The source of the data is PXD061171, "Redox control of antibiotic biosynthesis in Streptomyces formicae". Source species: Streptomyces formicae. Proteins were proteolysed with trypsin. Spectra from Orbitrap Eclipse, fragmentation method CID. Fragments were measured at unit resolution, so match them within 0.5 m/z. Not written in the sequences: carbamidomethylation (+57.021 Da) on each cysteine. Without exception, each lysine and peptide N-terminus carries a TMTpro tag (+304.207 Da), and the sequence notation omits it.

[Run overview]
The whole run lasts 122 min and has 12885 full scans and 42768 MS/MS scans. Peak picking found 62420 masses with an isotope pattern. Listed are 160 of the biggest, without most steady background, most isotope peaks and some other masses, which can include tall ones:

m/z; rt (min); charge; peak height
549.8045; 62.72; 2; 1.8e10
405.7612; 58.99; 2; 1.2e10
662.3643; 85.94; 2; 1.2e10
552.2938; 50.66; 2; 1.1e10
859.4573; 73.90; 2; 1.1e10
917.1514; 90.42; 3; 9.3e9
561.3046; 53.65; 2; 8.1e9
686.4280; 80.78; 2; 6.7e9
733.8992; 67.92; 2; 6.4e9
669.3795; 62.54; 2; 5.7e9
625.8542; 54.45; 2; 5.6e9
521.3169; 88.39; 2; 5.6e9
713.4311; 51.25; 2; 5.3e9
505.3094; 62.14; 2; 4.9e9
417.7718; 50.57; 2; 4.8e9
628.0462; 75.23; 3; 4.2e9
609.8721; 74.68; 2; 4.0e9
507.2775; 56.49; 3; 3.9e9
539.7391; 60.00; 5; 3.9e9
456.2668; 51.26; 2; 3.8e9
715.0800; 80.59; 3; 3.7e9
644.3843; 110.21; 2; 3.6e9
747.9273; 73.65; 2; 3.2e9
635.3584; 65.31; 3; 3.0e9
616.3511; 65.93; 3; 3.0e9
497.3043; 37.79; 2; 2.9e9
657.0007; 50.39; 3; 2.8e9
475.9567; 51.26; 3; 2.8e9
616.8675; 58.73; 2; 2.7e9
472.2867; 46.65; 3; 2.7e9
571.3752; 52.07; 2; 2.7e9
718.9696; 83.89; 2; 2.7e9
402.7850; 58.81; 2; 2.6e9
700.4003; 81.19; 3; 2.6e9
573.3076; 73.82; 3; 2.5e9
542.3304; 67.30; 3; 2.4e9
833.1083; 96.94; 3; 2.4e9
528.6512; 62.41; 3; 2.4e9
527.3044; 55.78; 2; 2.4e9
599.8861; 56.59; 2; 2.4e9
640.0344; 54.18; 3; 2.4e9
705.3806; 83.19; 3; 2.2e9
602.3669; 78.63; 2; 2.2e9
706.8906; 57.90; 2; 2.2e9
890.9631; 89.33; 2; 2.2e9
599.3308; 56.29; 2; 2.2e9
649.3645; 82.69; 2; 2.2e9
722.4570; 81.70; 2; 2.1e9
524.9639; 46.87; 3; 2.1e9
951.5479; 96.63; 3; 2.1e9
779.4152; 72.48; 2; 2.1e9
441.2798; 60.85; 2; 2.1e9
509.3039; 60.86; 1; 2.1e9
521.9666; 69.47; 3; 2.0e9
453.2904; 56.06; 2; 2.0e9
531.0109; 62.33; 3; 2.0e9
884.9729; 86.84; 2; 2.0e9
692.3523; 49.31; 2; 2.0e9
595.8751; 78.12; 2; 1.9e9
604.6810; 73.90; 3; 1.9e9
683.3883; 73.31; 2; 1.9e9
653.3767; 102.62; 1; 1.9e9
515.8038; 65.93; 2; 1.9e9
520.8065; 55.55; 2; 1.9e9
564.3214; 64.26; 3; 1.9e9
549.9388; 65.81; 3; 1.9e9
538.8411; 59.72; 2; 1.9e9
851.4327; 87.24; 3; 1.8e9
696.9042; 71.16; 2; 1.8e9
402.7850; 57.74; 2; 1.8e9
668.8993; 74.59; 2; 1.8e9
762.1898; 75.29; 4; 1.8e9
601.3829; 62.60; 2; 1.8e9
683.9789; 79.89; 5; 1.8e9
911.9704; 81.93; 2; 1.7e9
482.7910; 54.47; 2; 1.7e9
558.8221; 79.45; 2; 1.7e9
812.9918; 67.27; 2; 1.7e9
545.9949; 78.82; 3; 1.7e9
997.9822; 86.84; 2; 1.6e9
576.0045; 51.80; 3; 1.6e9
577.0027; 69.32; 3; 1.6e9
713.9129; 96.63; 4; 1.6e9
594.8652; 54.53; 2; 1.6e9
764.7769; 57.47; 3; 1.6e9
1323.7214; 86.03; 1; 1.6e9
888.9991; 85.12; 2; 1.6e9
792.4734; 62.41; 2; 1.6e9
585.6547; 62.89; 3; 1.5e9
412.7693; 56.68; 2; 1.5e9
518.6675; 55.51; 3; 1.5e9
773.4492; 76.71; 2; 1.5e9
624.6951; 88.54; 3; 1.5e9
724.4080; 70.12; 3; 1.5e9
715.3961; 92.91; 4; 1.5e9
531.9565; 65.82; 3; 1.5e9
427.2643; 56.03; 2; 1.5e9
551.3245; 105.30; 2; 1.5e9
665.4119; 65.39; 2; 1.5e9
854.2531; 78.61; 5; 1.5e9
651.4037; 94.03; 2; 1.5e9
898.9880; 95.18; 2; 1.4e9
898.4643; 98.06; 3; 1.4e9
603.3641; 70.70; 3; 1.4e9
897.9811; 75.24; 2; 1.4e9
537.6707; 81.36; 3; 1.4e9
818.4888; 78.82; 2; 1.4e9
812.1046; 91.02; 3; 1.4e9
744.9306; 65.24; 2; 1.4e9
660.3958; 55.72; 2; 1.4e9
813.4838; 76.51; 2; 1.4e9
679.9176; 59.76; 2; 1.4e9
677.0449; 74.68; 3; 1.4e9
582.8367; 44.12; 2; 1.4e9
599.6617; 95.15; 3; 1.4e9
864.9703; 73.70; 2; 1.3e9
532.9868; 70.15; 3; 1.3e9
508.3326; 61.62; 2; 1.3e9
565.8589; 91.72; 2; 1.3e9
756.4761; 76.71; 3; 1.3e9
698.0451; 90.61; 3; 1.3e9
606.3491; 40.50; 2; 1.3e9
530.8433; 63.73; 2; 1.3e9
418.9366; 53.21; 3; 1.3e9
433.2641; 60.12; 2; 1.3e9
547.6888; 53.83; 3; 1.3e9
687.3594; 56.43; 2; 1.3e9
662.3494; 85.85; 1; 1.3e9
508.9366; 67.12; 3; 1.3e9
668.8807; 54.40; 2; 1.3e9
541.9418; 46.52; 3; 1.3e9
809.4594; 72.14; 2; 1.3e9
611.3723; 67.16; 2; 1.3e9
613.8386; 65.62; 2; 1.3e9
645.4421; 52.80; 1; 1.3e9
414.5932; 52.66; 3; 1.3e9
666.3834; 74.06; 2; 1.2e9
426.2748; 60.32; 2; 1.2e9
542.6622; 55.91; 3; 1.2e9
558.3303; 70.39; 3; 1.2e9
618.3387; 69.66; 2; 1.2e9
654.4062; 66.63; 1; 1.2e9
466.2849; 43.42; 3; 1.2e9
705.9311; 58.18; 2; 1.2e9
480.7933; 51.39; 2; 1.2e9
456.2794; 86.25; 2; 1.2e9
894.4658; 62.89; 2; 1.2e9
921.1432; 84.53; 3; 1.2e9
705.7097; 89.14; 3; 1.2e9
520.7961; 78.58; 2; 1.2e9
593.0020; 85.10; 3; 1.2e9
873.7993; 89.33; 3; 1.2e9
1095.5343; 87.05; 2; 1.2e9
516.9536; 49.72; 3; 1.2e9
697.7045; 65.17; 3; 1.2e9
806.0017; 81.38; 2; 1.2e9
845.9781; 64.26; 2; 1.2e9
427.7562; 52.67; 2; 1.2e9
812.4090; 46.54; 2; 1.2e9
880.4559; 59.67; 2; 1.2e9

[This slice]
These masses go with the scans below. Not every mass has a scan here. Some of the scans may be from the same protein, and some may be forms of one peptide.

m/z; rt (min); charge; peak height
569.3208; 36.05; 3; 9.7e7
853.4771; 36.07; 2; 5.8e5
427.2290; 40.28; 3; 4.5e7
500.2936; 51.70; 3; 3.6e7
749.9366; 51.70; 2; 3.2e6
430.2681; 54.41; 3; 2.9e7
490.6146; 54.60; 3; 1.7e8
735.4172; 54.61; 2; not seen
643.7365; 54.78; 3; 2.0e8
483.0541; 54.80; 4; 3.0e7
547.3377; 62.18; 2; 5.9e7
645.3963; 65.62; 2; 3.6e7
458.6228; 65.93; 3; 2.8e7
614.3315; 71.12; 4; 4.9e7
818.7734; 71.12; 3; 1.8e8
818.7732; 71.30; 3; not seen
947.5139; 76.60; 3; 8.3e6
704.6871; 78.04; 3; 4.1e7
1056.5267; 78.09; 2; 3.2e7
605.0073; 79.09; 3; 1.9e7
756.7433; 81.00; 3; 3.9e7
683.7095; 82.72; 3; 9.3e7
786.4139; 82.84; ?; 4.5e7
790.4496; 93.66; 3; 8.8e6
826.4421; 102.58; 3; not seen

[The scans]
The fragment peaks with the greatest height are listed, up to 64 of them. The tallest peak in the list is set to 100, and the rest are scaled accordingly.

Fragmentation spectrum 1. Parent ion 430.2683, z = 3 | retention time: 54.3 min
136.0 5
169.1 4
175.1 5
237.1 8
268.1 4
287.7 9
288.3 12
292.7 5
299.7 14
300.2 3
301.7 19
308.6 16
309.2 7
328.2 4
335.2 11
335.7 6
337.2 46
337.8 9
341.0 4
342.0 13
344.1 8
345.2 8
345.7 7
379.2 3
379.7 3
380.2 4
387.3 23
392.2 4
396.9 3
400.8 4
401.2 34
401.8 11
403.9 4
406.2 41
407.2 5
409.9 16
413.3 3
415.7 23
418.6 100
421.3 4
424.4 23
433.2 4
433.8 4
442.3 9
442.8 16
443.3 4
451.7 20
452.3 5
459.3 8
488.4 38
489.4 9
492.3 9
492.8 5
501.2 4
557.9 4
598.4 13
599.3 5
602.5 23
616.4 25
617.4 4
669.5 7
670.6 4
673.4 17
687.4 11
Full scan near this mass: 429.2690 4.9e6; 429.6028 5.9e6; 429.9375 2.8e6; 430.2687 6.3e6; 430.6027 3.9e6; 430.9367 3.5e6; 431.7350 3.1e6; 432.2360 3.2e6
Putative peptide: IALAAAGELR
Certainty: leaning
Matched peaks:
175.1	y(1)
288.3	y(2)
308.6	y(6)++
337.2	b(4)++
401.2	y(8)++
424.4	p-H2O+++
557.9	b(9)++
598.4	y(6)-H2O
599.3	y(6)-H2O 13C
602.5	b(3)
616.4	y(6)
617.4	y(6) 13C
673.4	b(4)
687.4	y(7)

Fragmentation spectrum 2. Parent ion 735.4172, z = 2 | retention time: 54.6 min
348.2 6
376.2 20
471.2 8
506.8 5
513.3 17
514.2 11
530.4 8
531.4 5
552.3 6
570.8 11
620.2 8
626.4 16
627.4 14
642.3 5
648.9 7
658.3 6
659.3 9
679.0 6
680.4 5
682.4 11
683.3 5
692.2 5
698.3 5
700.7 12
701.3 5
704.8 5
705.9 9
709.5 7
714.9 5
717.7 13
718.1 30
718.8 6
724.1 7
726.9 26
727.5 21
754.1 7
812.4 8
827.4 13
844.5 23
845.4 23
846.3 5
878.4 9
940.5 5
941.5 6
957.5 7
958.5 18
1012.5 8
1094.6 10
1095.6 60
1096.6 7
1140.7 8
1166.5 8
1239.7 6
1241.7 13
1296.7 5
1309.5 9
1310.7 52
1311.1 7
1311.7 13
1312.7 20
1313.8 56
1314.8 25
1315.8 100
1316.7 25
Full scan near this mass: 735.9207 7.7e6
Putative peptide: AHIWQAQVGR
Certainty: confident
Matched peaks:
348.2	a(1)
376.2	b(1)
513.3	b(2)
530.4	y(5)
626.4	b(3)
658.3	y(6)
812.4	b(4)
827.4	y(7)-NH3
844.5	y(7)
957.5	y(8)
1094.6	y(9)

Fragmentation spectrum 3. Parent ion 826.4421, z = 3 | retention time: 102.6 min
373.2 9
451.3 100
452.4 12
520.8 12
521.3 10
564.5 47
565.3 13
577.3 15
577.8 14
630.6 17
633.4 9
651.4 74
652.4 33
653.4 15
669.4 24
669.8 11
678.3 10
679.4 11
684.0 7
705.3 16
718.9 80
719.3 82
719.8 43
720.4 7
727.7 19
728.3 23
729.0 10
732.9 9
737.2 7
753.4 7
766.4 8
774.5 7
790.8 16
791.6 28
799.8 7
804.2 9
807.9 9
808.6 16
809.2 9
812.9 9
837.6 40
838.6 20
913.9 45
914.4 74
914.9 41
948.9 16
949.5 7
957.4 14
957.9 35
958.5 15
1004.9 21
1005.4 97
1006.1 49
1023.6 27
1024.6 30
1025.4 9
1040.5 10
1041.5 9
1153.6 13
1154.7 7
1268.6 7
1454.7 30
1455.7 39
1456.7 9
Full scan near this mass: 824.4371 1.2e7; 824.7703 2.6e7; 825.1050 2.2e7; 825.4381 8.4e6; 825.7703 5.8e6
Putative peptide: TMNPEYIDSVWWSLK
Certainty: confident
Matched peaks:
451.3	y(1)
452.4	y(1) 13C
520.8	b(6)++
564.5	y(2)
565.3	y(2) 13C
577.3	b(7)++
633.4	b(3)-H2O or y(3)-H2O
651.4	y(3)
652.4	y(3) 13C
669.4	b(9)-H2O++
678.3	b(9)++
718.9	b(10)-H2O++
719.3	y(9)++
728.3	b(10)++
837.6	y(4)
838.6	y(4) 13C
913.9	b(12)++ or y(12)++
957.9	b(13)++
1023.6	y(5)
1040.5	b(6)
1153.6	b(7)
1154.7	b(7) 13C
1268.6	b(8)
1454.7	b(10)

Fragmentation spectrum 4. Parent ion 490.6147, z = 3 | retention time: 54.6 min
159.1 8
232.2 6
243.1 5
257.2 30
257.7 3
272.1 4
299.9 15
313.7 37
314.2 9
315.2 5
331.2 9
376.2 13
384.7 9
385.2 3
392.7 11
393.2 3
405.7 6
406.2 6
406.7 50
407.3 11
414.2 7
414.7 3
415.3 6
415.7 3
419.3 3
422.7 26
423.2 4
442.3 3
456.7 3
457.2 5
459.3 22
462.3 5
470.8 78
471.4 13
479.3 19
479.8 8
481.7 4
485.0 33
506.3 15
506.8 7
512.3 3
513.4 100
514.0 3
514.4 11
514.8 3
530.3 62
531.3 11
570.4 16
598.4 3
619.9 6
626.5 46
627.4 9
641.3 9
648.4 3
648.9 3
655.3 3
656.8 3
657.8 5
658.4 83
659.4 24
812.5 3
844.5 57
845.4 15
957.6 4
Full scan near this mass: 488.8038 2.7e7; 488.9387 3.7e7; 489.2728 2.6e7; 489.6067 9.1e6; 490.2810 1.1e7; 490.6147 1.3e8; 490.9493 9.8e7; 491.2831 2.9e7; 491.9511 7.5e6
The same neutral mass as scan 2, at another charge and at about the same time. Shared peaks include that scan's b(1), b(2), b(3), b(4), y(5), y(6), y(7) and y(8).
Putative peptide: AHIWQAQVGR
Certainty: confident
Matched peaks:
159.1	W immonium
232.2	y(2)
257.2	b(2)++ or y(5)-NH3++
313.7	b(3)++
331.2	y(3)
376.2	b(1)
406.7	b(4)++
422.7	y(7)++
442.3	y(4)-NH3
459.3	y(4)
470.8	b(5)++
479.3	y(8)++
485.0	p-H2O+++
506.3	b(6)++
513.4	b(2)
530.3	y(5)
531.3	y(5) 13C
570.4	b(7)++
598.4	a(3)
619.9	b(8)++
626.5	b(3)
627.4	b(3) 13C
641.3	y(6)-NH3
648.4	b(9)++
658.4	y(6)
659.4	y(6) 13C
812.5	b(4)
844.5	y(7)
845.4	y(7) 13C
957.6	y(8)

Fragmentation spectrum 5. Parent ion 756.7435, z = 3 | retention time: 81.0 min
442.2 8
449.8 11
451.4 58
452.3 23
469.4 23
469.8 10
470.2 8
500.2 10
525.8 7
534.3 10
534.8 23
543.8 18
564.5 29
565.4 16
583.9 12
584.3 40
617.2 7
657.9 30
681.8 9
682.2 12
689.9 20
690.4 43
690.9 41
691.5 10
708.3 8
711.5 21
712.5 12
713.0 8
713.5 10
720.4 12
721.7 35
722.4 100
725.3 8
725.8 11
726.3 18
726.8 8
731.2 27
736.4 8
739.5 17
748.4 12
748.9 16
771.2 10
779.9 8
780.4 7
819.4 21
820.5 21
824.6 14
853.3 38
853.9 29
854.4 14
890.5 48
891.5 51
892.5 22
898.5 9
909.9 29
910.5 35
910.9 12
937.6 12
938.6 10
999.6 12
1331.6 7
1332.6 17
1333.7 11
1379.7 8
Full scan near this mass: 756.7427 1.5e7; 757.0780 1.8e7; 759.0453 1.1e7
Putative peptide: TQWVAPDDNPEFLK
Certainty: confident
Matched peaks:
451.4	y(1)
452.3	y(1) 13C
469.4	y(5)++
534.3	b(2)
564.5	y(2)
584.3	y(7)++
689.9	y(9)++
711.5	y(3)
712.5	y(3) 13C
720.4	b(3)
725.3	y(10)++
819.4	b(4)
853.3	b(12)++
890.5	b(5)
909.9	b(13)++
937.6	y(5)
1331.6	b(9)

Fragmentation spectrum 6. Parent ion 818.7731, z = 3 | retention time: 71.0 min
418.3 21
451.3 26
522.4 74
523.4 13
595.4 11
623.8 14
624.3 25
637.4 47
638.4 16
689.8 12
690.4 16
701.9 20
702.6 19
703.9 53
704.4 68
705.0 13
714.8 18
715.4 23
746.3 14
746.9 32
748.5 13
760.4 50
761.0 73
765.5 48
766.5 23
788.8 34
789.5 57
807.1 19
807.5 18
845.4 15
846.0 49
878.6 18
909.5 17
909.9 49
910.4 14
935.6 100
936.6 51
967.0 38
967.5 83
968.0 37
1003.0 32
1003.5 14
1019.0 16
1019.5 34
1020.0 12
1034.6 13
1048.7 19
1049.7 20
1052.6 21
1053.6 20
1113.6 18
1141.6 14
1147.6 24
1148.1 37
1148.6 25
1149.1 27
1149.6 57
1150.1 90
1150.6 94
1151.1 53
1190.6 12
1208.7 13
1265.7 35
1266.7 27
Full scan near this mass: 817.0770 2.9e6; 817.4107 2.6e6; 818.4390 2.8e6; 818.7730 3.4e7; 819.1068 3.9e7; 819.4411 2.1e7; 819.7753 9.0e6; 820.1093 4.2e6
Putative peptide: IFGGANTSHGCIGLQDAK
Certainty: confident
Matched peaks:
418.3	b(1)
451.3	y(1)
522.4	y(2)
523.4	y(2) 13C
595.4	b(9)++
623.8	b(10)++
637.4	y(3)
638.4	y(3) 13C
701.9	y(10)++
703.9	b(11)++
748.5	y(4)-NH3
760.4	b(12)++
765.5	y(4)
766.5	y(4) 13C
788.8	b(13)++
845.4	b(14)++
878.6	y(5)
909.9	b(15)++
935.6	y(6)
936.6	y(6) 13C
967.5	b(16)++
1003.0	b(17)++
1019.5	y(17)++
1034.6	b(8)-H2O
1048.7	y(7)
1052.6	b(8)
1208.7	y(8)
1265.7	y(9)
1266.7	y(9) 13C

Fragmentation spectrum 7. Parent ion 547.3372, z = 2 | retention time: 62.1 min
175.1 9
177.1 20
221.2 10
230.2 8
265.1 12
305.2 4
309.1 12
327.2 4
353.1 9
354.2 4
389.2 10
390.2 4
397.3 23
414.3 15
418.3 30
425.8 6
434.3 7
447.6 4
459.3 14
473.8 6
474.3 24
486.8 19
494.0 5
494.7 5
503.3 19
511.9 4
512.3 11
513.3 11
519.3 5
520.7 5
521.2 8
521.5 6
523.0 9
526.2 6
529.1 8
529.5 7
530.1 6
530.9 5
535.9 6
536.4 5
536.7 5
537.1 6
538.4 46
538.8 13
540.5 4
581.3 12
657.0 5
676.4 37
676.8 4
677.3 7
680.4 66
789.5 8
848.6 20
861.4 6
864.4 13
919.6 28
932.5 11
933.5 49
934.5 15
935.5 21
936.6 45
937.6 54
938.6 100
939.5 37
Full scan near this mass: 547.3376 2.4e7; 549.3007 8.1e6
Putative peptide: LYVPAAR
Certainty: fairly confident
Matched peaks:
175.1	y(1)
397.3	y(4)-NH3
414.3	y(4)
418.3	b(1)
513.3	y(5)
538.4	p-H2O++
581.3	b(2)
676.4	y(6)
680.4	b(3)
848.6	b(5)
919.6	b(6)

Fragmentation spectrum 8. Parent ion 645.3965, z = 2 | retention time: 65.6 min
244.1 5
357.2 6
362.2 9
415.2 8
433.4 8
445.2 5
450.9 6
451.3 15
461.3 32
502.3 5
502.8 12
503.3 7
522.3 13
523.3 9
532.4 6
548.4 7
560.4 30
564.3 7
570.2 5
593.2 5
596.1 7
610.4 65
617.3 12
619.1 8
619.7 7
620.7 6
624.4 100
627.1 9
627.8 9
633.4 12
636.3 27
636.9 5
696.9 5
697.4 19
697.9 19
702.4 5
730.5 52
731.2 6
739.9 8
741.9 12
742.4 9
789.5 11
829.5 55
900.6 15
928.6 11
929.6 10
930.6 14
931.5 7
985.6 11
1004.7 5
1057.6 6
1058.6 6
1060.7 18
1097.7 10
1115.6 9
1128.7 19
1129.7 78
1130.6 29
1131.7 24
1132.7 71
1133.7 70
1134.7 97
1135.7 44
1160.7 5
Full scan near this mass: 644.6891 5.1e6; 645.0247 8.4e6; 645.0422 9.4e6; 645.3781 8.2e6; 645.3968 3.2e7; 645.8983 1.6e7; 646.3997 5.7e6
Putative peptide: GVVGIVAGSAR
Certainty: confident
Matched peaks:
362.2	b(1)
415.2	y(9)++
433.4	a(2)
461.3	y(5)
532.4	a(3)
560.4	y(6) or b(3)
617.3	b(4)
636.3	p-H2O++
702.4	a(5)
730.5	y(8)
829.5	y(9) or b(6)
900.6	b(7)
928.6	y(10)
1097.7	b(10)-H2O
1115.6	b(10)

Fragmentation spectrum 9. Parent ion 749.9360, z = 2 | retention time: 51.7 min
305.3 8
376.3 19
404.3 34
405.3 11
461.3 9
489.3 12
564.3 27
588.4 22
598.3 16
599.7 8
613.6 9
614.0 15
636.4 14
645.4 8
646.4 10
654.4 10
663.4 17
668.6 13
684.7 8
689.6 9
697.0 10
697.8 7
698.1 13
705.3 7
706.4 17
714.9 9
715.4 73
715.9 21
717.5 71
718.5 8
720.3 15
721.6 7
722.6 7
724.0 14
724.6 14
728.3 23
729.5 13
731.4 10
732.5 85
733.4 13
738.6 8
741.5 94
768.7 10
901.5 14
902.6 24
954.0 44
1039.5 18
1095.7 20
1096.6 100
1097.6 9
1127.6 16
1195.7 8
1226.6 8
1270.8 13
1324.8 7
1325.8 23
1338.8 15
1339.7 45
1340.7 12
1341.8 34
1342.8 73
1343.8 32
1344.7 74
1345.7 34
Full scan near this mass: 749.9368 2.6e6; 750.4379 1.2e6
Putative peptide: VGHGTIQEVVR
Certainty: fairly confident
Matched peaks:
376.3	a(1)
404.3	b(1)
405.3	b(1) 13C
461.3	b(2)
598.3	b(3)
738.6	b(5)-H2O
901.5	y(8)
1095.7	y(10)
1324.8	b(10)

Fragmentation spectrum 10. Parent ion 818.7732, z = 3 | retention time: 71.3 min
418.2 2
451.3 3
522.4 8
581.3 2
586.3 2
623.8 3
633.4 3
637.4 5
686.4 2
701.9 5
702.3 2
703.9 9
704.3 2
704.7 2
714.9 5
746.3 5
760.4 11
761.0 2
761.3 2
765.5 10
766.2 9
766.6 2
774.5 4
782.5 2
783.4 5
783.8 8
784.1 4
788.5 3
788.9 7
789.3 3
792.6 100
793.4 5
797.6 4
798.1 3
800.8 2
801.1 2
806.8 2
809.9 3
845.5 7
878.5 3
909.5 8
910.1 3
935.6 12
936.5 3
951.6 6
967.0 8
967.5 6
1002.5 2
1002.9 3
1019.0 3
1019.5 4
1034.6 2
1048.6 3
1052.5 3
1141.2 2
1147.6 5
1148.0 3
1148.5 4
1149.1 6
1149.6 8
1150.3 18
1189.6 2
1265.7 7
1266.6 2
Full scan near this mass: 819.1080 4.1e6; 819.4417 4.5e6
The same precursor as scan 6 and at about the same time. Shared peaks include scan 6's y(3), y(4), y(5), y(6), y(7), y(9), y(10)++ and y(17)++.
Putative peptide: IFGGANTSHGCIGLQDAK
Certainty: confident
Matched peaks:
418.2	b(1)
451.3	y(1)
522.4	y(2)
623.8	b(10)++
633.4	y(9)++
637.4	y(3)
701.9	y(10)++
703.9	b(11)++
760.4	b(12)++
765.5	y(4)
788.9	b(13)++
845.5	b(14)++
878.5	y(5)
909.5	b(15)++
935.6	y(6)
967.0	b(16)++
1019.0	y(17)++
1048.6	y(7)
1189.6	b(9)
1265.7	y(9)
1266.6	y(9) 13C

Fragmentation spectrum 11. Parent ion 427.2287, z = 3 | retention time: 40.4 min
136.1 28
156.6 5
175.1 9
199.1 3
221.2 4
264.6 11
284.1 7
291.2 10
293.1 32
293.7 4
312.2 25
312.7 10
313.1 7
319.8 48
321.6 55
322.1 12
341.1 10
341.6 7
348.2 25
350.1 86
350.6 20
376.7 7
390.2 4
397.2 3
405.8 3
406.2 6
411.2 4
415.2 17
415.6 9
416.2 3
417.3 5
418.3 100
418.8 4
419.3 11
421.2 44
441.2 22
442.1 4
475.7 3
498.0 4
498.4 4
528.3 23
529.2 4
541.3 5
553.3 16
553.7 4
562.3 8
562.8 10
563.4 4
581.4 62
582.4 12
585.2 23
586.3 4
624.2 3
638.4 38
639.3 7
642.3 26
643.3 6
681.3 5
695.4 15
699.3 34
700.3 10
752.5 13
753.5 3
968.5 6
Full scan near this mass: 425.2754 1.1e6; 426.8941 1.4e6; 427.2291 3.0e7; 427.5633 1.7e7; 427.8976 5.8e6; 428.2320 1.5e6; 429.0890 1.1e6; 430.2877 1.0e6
Putative peptide: LYGGGSEHR
Certainty: confident
Matched peaks:
136.1	Y immonium
156.6	y(2)++
175.1	y(1)
221.2	y(3)++
264.6	y(4)++
291.2	b(2)++
293.1	y(5)++
312.2	y(2)
312.7	y(6)-H2O++
319.8	b(3)++
321.6	y(6)++
348.2	b(4)++
350.1	y(7)++
376.7	b(5)++
411.2	b(6)-H2O++
418.3	b(1)
421.2	p-H2O+++
441.2	y(3)
442.1	y(3) 13C
475.7	b(7)-H2O++
528.3	y(4)
529.2	y(4) 13C
553.3	b(8)++ or a(2)
581.4	b(2)
582.4	b(2) 13C
585.2	y(5)
586.3	y(5) 13C
638.4	b(3)
639.3	b(3) 13C
642.3	y(6)
643.3	y(6) 13C
695.4	b(4)
699.3	y(7)
700.3	y(7) 13C
752.5	b(5)
753.5	b(5) 13C
968.5	b(7)

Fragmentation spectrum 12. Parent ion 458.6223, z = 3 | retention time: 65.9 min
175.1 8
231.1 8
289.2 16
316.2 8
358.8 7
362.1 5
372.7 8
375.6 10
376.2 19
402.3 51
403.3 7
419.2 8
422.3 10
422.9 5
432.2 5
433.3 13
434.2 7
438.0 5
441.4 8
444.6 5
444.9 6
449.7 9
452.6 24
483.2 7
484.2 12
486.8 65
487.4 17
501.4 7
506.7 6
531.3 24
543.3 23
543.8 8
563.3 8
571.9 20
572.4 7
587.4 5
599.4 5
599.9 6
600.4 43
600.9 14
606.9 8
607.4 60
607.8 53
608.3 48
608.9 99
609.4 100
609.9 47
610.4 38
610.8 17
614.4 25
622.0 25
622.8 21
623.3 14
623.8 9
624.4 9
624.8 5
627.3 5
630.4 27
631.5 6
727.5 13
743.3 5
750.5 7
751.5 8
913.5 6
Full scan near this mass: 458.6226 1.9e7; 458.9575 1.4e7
Putative peptide: RGLIVELGGR
Certainty: confident
Matched peaks:
175.1	y(1)
289.2	y(3)
402.3	y(4)
403.3	y(4) 13C
422.3	b(5)++
433.3	a(1)
452.6	p-H2O+++
486.8	b(6)++
501.4	b(2)-NH3
531.3	y(5)
543.3	b(7)++
571.9	b(8)++
600.4	b(9)++
614.4	b(3)-NH3
630.4	y(6)
727.5	b(4)-NH3
913.5	y(9)

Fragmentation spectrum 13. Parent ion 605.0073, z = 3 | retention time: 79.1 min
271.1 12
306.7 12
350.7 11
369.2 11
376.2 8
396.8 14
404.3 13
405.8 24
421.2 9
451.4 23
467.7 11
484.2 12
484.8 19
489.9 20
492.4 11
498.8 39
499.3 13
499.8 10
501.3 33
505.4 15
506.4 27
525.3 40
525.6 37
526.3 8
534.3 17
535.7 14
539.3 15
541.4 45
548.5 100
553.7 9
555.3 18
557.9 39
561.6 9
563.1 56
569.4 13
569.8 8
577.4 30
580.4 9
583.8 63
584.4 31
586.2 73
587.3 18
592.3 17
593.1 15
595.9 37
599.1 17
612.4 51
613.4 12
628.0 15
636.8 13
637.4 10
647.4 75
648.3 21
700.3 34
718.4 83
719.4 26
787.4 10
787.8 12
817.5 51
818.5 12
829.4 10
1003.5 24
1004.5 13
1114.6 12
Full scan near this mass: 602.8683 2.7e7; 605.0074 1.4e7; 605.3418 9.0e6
Putative peptide: VHAPTWVAPEVFR
Certainty: confident
Matched peaks:
306.7	b(3)++
376.2	a(1)
404.3	b(1)
405.8	b(5)++
421.2	y(3)
489.9	b(6)-H2O++
498.8	b(6)++
539.3	b(7)-H2O++
541.4	b(2)
548.5	b(7)++
583.8	b(8)++
599.1	p-H2O+++
612.4	b(3)
613.4	b(3) 13C
636.8	y(11)++
647.4	y(5)
648.3	y(5) 13C
718.4	y(6)
719.4	y(6) 13C
817.5	y(7)
818.5	y(7) 13C
1003.5	y(8)
1004.5	y(8) 13C

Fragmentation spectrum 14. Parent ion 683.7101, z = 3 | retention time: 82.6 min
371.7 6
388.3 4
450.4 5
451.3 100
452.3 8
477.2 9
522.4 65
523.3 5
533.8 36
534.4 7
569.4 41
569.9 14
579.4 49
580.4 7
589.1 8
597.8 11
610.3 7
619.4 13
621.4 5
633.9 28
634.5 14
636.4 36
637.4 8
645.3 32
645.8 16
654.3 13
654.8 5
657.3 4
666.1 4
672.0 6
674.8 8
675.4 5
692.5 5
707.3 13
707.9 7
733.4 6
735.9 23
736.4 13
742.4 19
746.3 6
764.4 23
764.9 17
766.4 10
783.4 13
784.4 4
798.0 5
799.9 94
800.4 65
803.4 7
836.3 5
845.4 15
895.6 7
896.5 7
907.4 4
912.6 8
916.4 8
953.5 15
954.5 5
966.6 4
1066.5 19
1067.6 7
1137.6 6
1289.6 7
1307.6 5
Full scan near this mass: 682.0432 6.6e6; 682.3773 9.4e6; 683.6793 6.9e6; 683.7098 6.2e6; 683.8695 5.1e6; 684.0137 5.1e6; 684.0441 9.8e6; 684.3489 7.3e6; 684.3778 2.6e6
Putative peptide: DIEAYGIAEFNAK
Certainty: confident
Matched peaks:
451.3	y(1)
452.3	y(1) 13C
477.2	b(6)++
522.4	y(2)
523.3	y(2) 13C
533.8	b(7)++
569.4	b(8)++
619.4	y(3)-NH3
633.9	b(9)++
636.4	y(3)
637.4	y(3) 13C
707.3	b(10)++
733.4	b(4)
764.4	b(11)++
766.4	y(4)-NH3
783.4	y(4)
784.4	y(4) 13C
799.9	b(12)++
895.6	y(5)-NH3
896.5	b(5)
912.6	y(5)
953.5	b(6)
954.5	b(6) 13C
1066.5	b(7)
1067.6	b(7) 13C
1137.6	b(8)

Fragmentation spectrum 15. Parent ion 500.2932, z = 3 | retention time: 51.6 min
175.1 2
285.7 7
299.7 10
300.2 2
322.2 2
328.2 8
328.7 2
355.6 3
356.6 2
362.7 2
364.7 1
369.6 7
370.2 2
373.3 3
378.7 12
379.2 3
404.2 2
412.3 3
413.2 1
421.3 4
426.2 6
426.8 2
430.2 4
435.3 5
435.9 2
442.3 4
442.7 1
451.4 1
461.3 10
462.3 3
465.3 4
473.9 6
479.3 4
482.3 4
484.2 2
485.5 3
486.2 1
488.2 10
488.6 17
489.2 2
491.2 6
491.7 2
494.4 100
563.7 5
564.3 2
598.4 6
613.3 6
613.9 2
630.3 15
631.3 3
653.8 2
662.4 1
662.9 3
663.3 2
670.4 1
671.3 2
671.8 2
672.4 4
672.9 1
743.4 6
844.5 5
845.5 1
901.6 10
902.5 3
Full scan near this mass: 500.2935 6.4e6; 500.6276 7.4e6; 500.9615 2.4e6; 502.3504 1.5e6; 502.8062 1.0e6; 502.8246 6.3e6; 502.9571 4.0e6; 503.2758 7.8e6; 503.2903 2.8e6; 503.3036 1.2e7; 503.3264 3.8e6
Same neutral mass as scan 9, in a different charge state and at about the same time. Shared peaks include scan 9's b(2), b(3) and y(8).
Putative peptide: VGHGTIQEVVR
Certainty: confident
Matched peaks:
175.1	y(1)
299.7	b(3)++
328.2	b(4)++
373.3	y(3)
378.7	b(5)++
435.3	b(6)++
461.3	b(2)
462.3	b(2) 13C
494.4	p-H2O+++
598.4	b(3)
630.3	y(5)
631.3	y(5) 13C
662.9	b(10)++
743.4	y(6)
844.5	y(7)
845.5	y(7) 13C
901.6	y(8)
902.5	y(8) 13C

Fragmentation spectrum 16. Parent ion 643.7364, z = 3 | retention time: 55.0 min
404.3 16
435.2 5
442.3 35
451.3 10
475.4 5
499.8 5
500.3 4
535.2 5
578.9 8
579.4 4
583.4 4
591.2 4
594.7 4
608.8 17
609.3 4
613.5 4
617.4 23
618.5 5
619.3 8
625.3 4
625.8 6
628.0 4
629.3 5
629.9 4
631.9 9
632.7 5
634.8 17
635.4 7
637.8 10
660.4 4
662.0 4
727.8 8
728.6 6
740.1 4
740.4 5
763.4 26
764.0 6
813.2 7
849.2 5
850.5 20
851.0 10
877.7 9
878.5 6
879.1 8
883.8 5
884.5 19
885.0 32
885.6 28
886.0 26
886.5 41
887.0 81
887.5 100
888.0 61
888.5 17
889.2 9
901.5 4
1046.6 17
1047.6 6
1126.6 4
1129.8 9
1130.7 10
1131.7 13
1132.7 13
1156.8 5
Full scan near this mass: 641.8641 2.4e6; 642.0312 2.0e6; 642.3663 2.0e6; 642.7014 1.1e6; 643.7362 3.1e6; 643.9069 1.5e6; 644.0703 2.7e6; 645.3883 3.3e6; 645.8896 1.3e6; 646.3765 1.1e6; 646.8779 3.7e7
Putative peptide: VAGQISADKK
Certainty: fairly confident
Matched peaks:
404.3	b(1)
442.3	y(2)++
451.3	y(1)
475.4	b(2)
578.9	y(5)++
635.4	y(6)++
637.8	p-H2O+++
660.4	b(4)
727.8	y(8)++
740.1	b(9)++
763.4	y(9)++
883.8	y(2)
1046.6	b(8)
1047.6	b(8) 13C
1156.8	y(5)

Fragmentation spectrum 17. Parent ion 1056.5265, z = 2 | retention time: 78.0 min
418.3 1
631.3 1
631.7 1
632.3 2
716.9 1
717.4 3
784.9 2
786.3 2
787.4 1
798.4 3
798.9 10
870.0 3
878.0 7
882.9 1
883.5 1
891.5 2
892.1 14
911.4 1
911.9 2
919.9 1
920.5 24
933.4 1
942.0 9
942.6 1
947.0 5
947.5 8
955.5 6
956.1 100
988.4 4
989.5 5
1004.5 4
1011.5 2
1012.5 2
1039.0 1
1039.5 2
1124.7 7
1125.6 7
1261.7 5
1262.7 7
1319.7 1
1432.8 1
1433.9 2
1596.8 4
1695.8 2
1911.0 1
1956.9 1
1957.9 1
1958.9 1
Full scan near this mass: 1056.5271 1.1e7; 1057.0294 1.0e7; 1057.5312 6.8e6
Putative peptide: LSNSGTFIHGNYWGAPS
Certainty: fairly confident
Matched peaks:
798.4	b(12)++
955.5	b(15)++
988.4	y(9)
1011.5	b(7)
1124.7	b(8)
1261.7	b(9)
1432.8	b(11)

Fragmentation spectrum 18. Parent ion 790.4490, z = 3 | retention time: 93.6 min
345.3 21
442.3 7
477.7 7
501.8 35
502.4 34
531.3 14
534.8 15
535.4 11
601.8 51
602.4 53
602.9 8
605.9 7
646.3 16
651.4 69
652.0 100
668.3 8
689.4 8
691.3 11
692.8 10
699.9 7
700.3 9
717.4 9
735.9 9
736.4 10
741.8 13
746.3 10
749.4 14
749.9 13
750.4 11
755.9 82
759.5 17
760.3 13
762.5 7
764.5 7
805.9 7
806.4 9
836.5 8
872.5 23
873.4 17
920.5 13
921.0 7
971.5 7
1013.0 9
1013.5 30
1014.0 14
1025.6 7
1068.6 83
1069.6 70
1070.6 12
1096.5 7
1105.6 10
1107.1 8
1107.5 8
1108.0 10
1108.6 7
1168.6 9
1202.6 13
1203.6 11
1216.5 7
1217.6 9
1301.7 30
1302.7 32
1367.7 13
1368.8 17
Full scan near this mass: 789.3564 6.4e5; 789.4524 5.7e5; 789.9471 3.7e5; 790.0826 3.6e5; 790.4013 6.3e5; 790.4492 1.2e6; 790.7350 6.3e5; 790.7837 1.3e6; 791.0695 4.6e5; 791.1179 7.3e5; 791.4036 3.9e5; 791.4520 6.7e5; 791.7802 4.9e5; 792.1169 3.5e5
Putative peptide: LRDVVDAEVPVLIDADGLR
Certainty: confident
Matched peaks:
345.3	y(3)
442.3	y(4)-H2O
501.8	b(6)++
531.3	y(5)
534.8	y(10)++
601.8	b(8)++
646.3	y(6)
651.4	b(9)++
689.4	b(3)
700.3	b(10)++
741.8	y(14)++
749.4	b(11)++
759.5	y(7)
806.4	b(12)++
872.5	y(8)
920.5	b(14)++
971.5	y(9)
1013.5	b(16)++
1068.6	y(10)
1069.6	y(10) 13C
1202.6	b(8)
1203.6	b(8) 13C
1301.7	b(9)
1367.7	y(13)

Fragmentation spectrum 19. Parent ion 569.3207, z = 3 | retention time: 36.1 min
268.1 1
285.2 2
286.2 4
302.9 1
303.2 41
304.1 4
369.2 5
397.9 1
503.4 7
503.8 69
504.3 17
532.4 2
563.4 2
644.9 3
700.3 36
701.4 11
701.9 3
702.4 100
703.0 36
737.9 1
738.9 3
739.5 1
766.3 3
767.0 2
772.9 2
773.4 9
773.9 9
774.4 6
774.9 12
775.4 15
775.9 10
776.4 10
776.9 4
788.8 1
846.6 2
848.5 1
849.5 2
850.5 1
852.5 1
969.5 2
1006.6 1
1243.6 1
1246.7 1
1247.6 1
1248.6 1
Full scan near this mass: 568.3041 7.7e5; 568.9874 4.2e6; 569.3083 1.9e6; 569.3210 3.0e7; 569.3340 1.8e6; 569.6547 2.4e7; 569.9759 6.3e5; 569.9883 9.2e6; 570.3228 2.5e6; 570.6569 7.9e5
Putative peptide: KGPDGPQDQR
Certainty: confident
Matched peaks:
286.2	y(2)-NH3
303.2	y(2)
369.2	b(1)++
503.8	b(4)++
532.4	b(5)++
563.4	p-H2O+++
644.9	b(7)++
700.3	y(6)
701.4	y(6) 13C
702.4	b(8)++
766.3	b(9)++
969.5	y(9)

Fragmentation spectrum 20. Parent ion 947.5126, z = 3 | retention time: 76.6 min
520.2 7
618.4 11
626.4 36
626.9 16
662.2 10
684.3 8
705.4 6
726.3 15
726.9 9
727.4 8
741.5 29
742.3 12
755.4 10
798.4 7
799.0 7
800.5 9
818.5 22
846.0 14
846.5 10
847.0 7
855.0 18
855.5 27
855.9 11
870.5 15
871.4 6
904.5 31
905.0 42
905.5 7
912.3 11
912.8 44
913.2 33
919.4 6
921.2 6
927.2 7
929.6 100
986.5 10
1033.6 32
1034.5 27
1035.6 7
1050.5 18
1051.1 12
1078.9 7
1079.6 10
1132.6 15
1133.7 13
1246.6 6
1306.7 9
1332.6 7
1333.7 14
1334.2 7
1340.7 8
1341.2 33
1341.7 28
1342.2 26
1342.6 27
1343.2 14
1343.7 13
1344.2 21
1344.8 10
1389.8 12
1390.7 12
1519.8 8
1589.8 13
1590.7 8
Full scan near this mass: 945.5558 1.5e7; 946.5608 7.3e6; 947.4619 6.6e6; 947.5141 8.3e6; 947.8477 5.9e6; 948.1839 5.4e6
Putative peptide: KSTGGPDAEGSLVYEGPLALDR
Certainty: confident
Matched peaks:
520.2	b(5)++
626.4	b(7)++
662.2	b(8)++
684.3	y(6)
726.3	b(9)++
741.5	y(7)
742.3	y(7) 13C
798.4	b(11)++
846.0	b(12)-H2O++
855.0	b(12)++
870.5	y(8)
871.4	y(8) 13C
905.0	b(13)++
921.2	y(18)-H2O++
929.6	y(18)++
986.5	b(14)++
1033.6	y(9)
1050.5	b(15)++
1079.6	b(16)++
1132.6	y(10)
1133.7	y(10) 13C
1332.6	y(12)
1333.7	b(21)++
1389.8	y(13)
1390.7	y(13) 13C
1589.8	y(15)
1590.7	y(15) 13C

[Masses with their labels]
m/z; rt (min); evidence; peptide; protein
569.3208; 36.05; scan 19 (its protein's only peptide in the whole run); KGPDGPQDQR; Cell wall synthesis protein Wag31 (A0A291Q6F7) (rests on one peptide)
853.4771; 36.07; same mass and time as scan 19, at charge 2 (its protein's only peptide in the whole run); KGPDGPQDQR; Cell wall synthesis protein Wag31 (A0A291Q6F7) (rests on one peptide)
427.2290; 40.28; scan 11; LYGGGSEHR; glycogen phosphorylase (A0A291QG66)
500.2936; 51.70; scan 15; VGHGTIQEVVR; ileS
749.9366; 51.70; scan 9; VGHGTIQEVVR; ileS
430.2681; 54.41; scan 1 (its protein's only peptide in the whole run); IALAAAGELR (uncertain); Competence protein F-like protein, phosphoribosyltransferase domain (A0A291Q988), if the peptide is right (rests on one peptide)
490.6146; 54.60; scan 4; AHIWQAQVGR; glycogen phosphorylase (A0A291QG66)
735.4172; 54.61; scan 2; AHIWQAQVGR; glycogen phosphorylase (A0A291QG66)
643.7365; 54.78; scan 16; VAGQISADKK; Putative lipoprotein (A0A291QF03)
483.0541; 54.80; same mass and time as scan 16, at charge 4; VAGQISADKK; Putative lipoprotein (A0A291QF03)
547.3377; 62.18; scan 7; LYVPAAR; glycogen phosphorylase (A0A291QG66)
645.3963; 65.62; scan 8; GVVGIVAGSAR; nnrD
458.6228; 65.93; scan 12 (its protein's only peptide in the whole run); RGLIVELGGR; Diaminobutyrate--2-oxoglutarate transaminase (A0A291QHI8) (rests on one peptide)
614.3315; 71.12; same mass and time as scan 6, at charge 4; IFGGANTSHGCIGLQDAK; Putative lipoprotein (A0A291QF03)
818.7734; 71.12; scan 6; IFGGANTSHGCIGLQDAK; Putative lipoprotein (A0A291QF03)
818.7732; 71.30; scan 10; IFGGANTSHGCIGLQDAK; Putative lipoprotein (A0A291QF03)
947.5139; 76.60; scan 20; KSTGGPDAEGSLVYEGPLALDR; glycogen phosphorylase (A0A291QG66)
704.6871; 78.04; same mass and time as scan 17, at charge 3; LSNSGTFIHGNYWGAPS; Putative lipoprotein (A0A291QF03)
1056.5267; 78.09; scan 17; LSNSGTFIHGNYWGAPS; Putative lipoprotein (A0A291QF03)
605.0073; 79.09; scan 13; VHAPTWVAPEVFR; glycogen phosphorylase (A0A291QG66)
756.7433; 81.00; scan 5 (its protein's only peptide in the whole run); TQWVAPDDNPEFLK; Putative membrane protein (A0A291QDQ0) (rests on one peptide)
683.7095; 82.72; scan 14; DIEAYGIAEFNAK; ileS
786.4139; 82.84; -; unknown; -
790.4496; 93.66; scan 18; LRDVVDAEVPVLIDADGLR; nnrD
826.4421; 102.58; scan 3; TMNPEYIDSVWWSLK; ileS

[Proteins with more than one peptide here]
- Scans 2, 4, 7, 11, 13 and 20: 5 peptides of glycogen phosphorylase (KY5_5584, A0A291QG66). These scans cover residues 216-225, 249-257, 426-438, 730-736 and 823-844 of its 886 residues.
- Scans 3, 9, 14 and 15: 3 peptides of Isoleucine--tRNA ligase (ileS, A0A291Q6K4). These scans cover residues 109-121, 152-166 and 635-645 of its 1043 residues.
- Scans 6, 10, 16 and 17: 3 peptides of Putative lipoprotein (KY5_5078, A0A291QF03). These scans cover residues 100-109 and 330-364 of its 418 residues.
- Scans 8 and 18: 2 peptides of ADP-dependent (S)-NAD(P)H-hydrate dehydratase (nnrD, A0A291QDR5). These scans cover residues 223-233 and 299-317 of its 461 residues.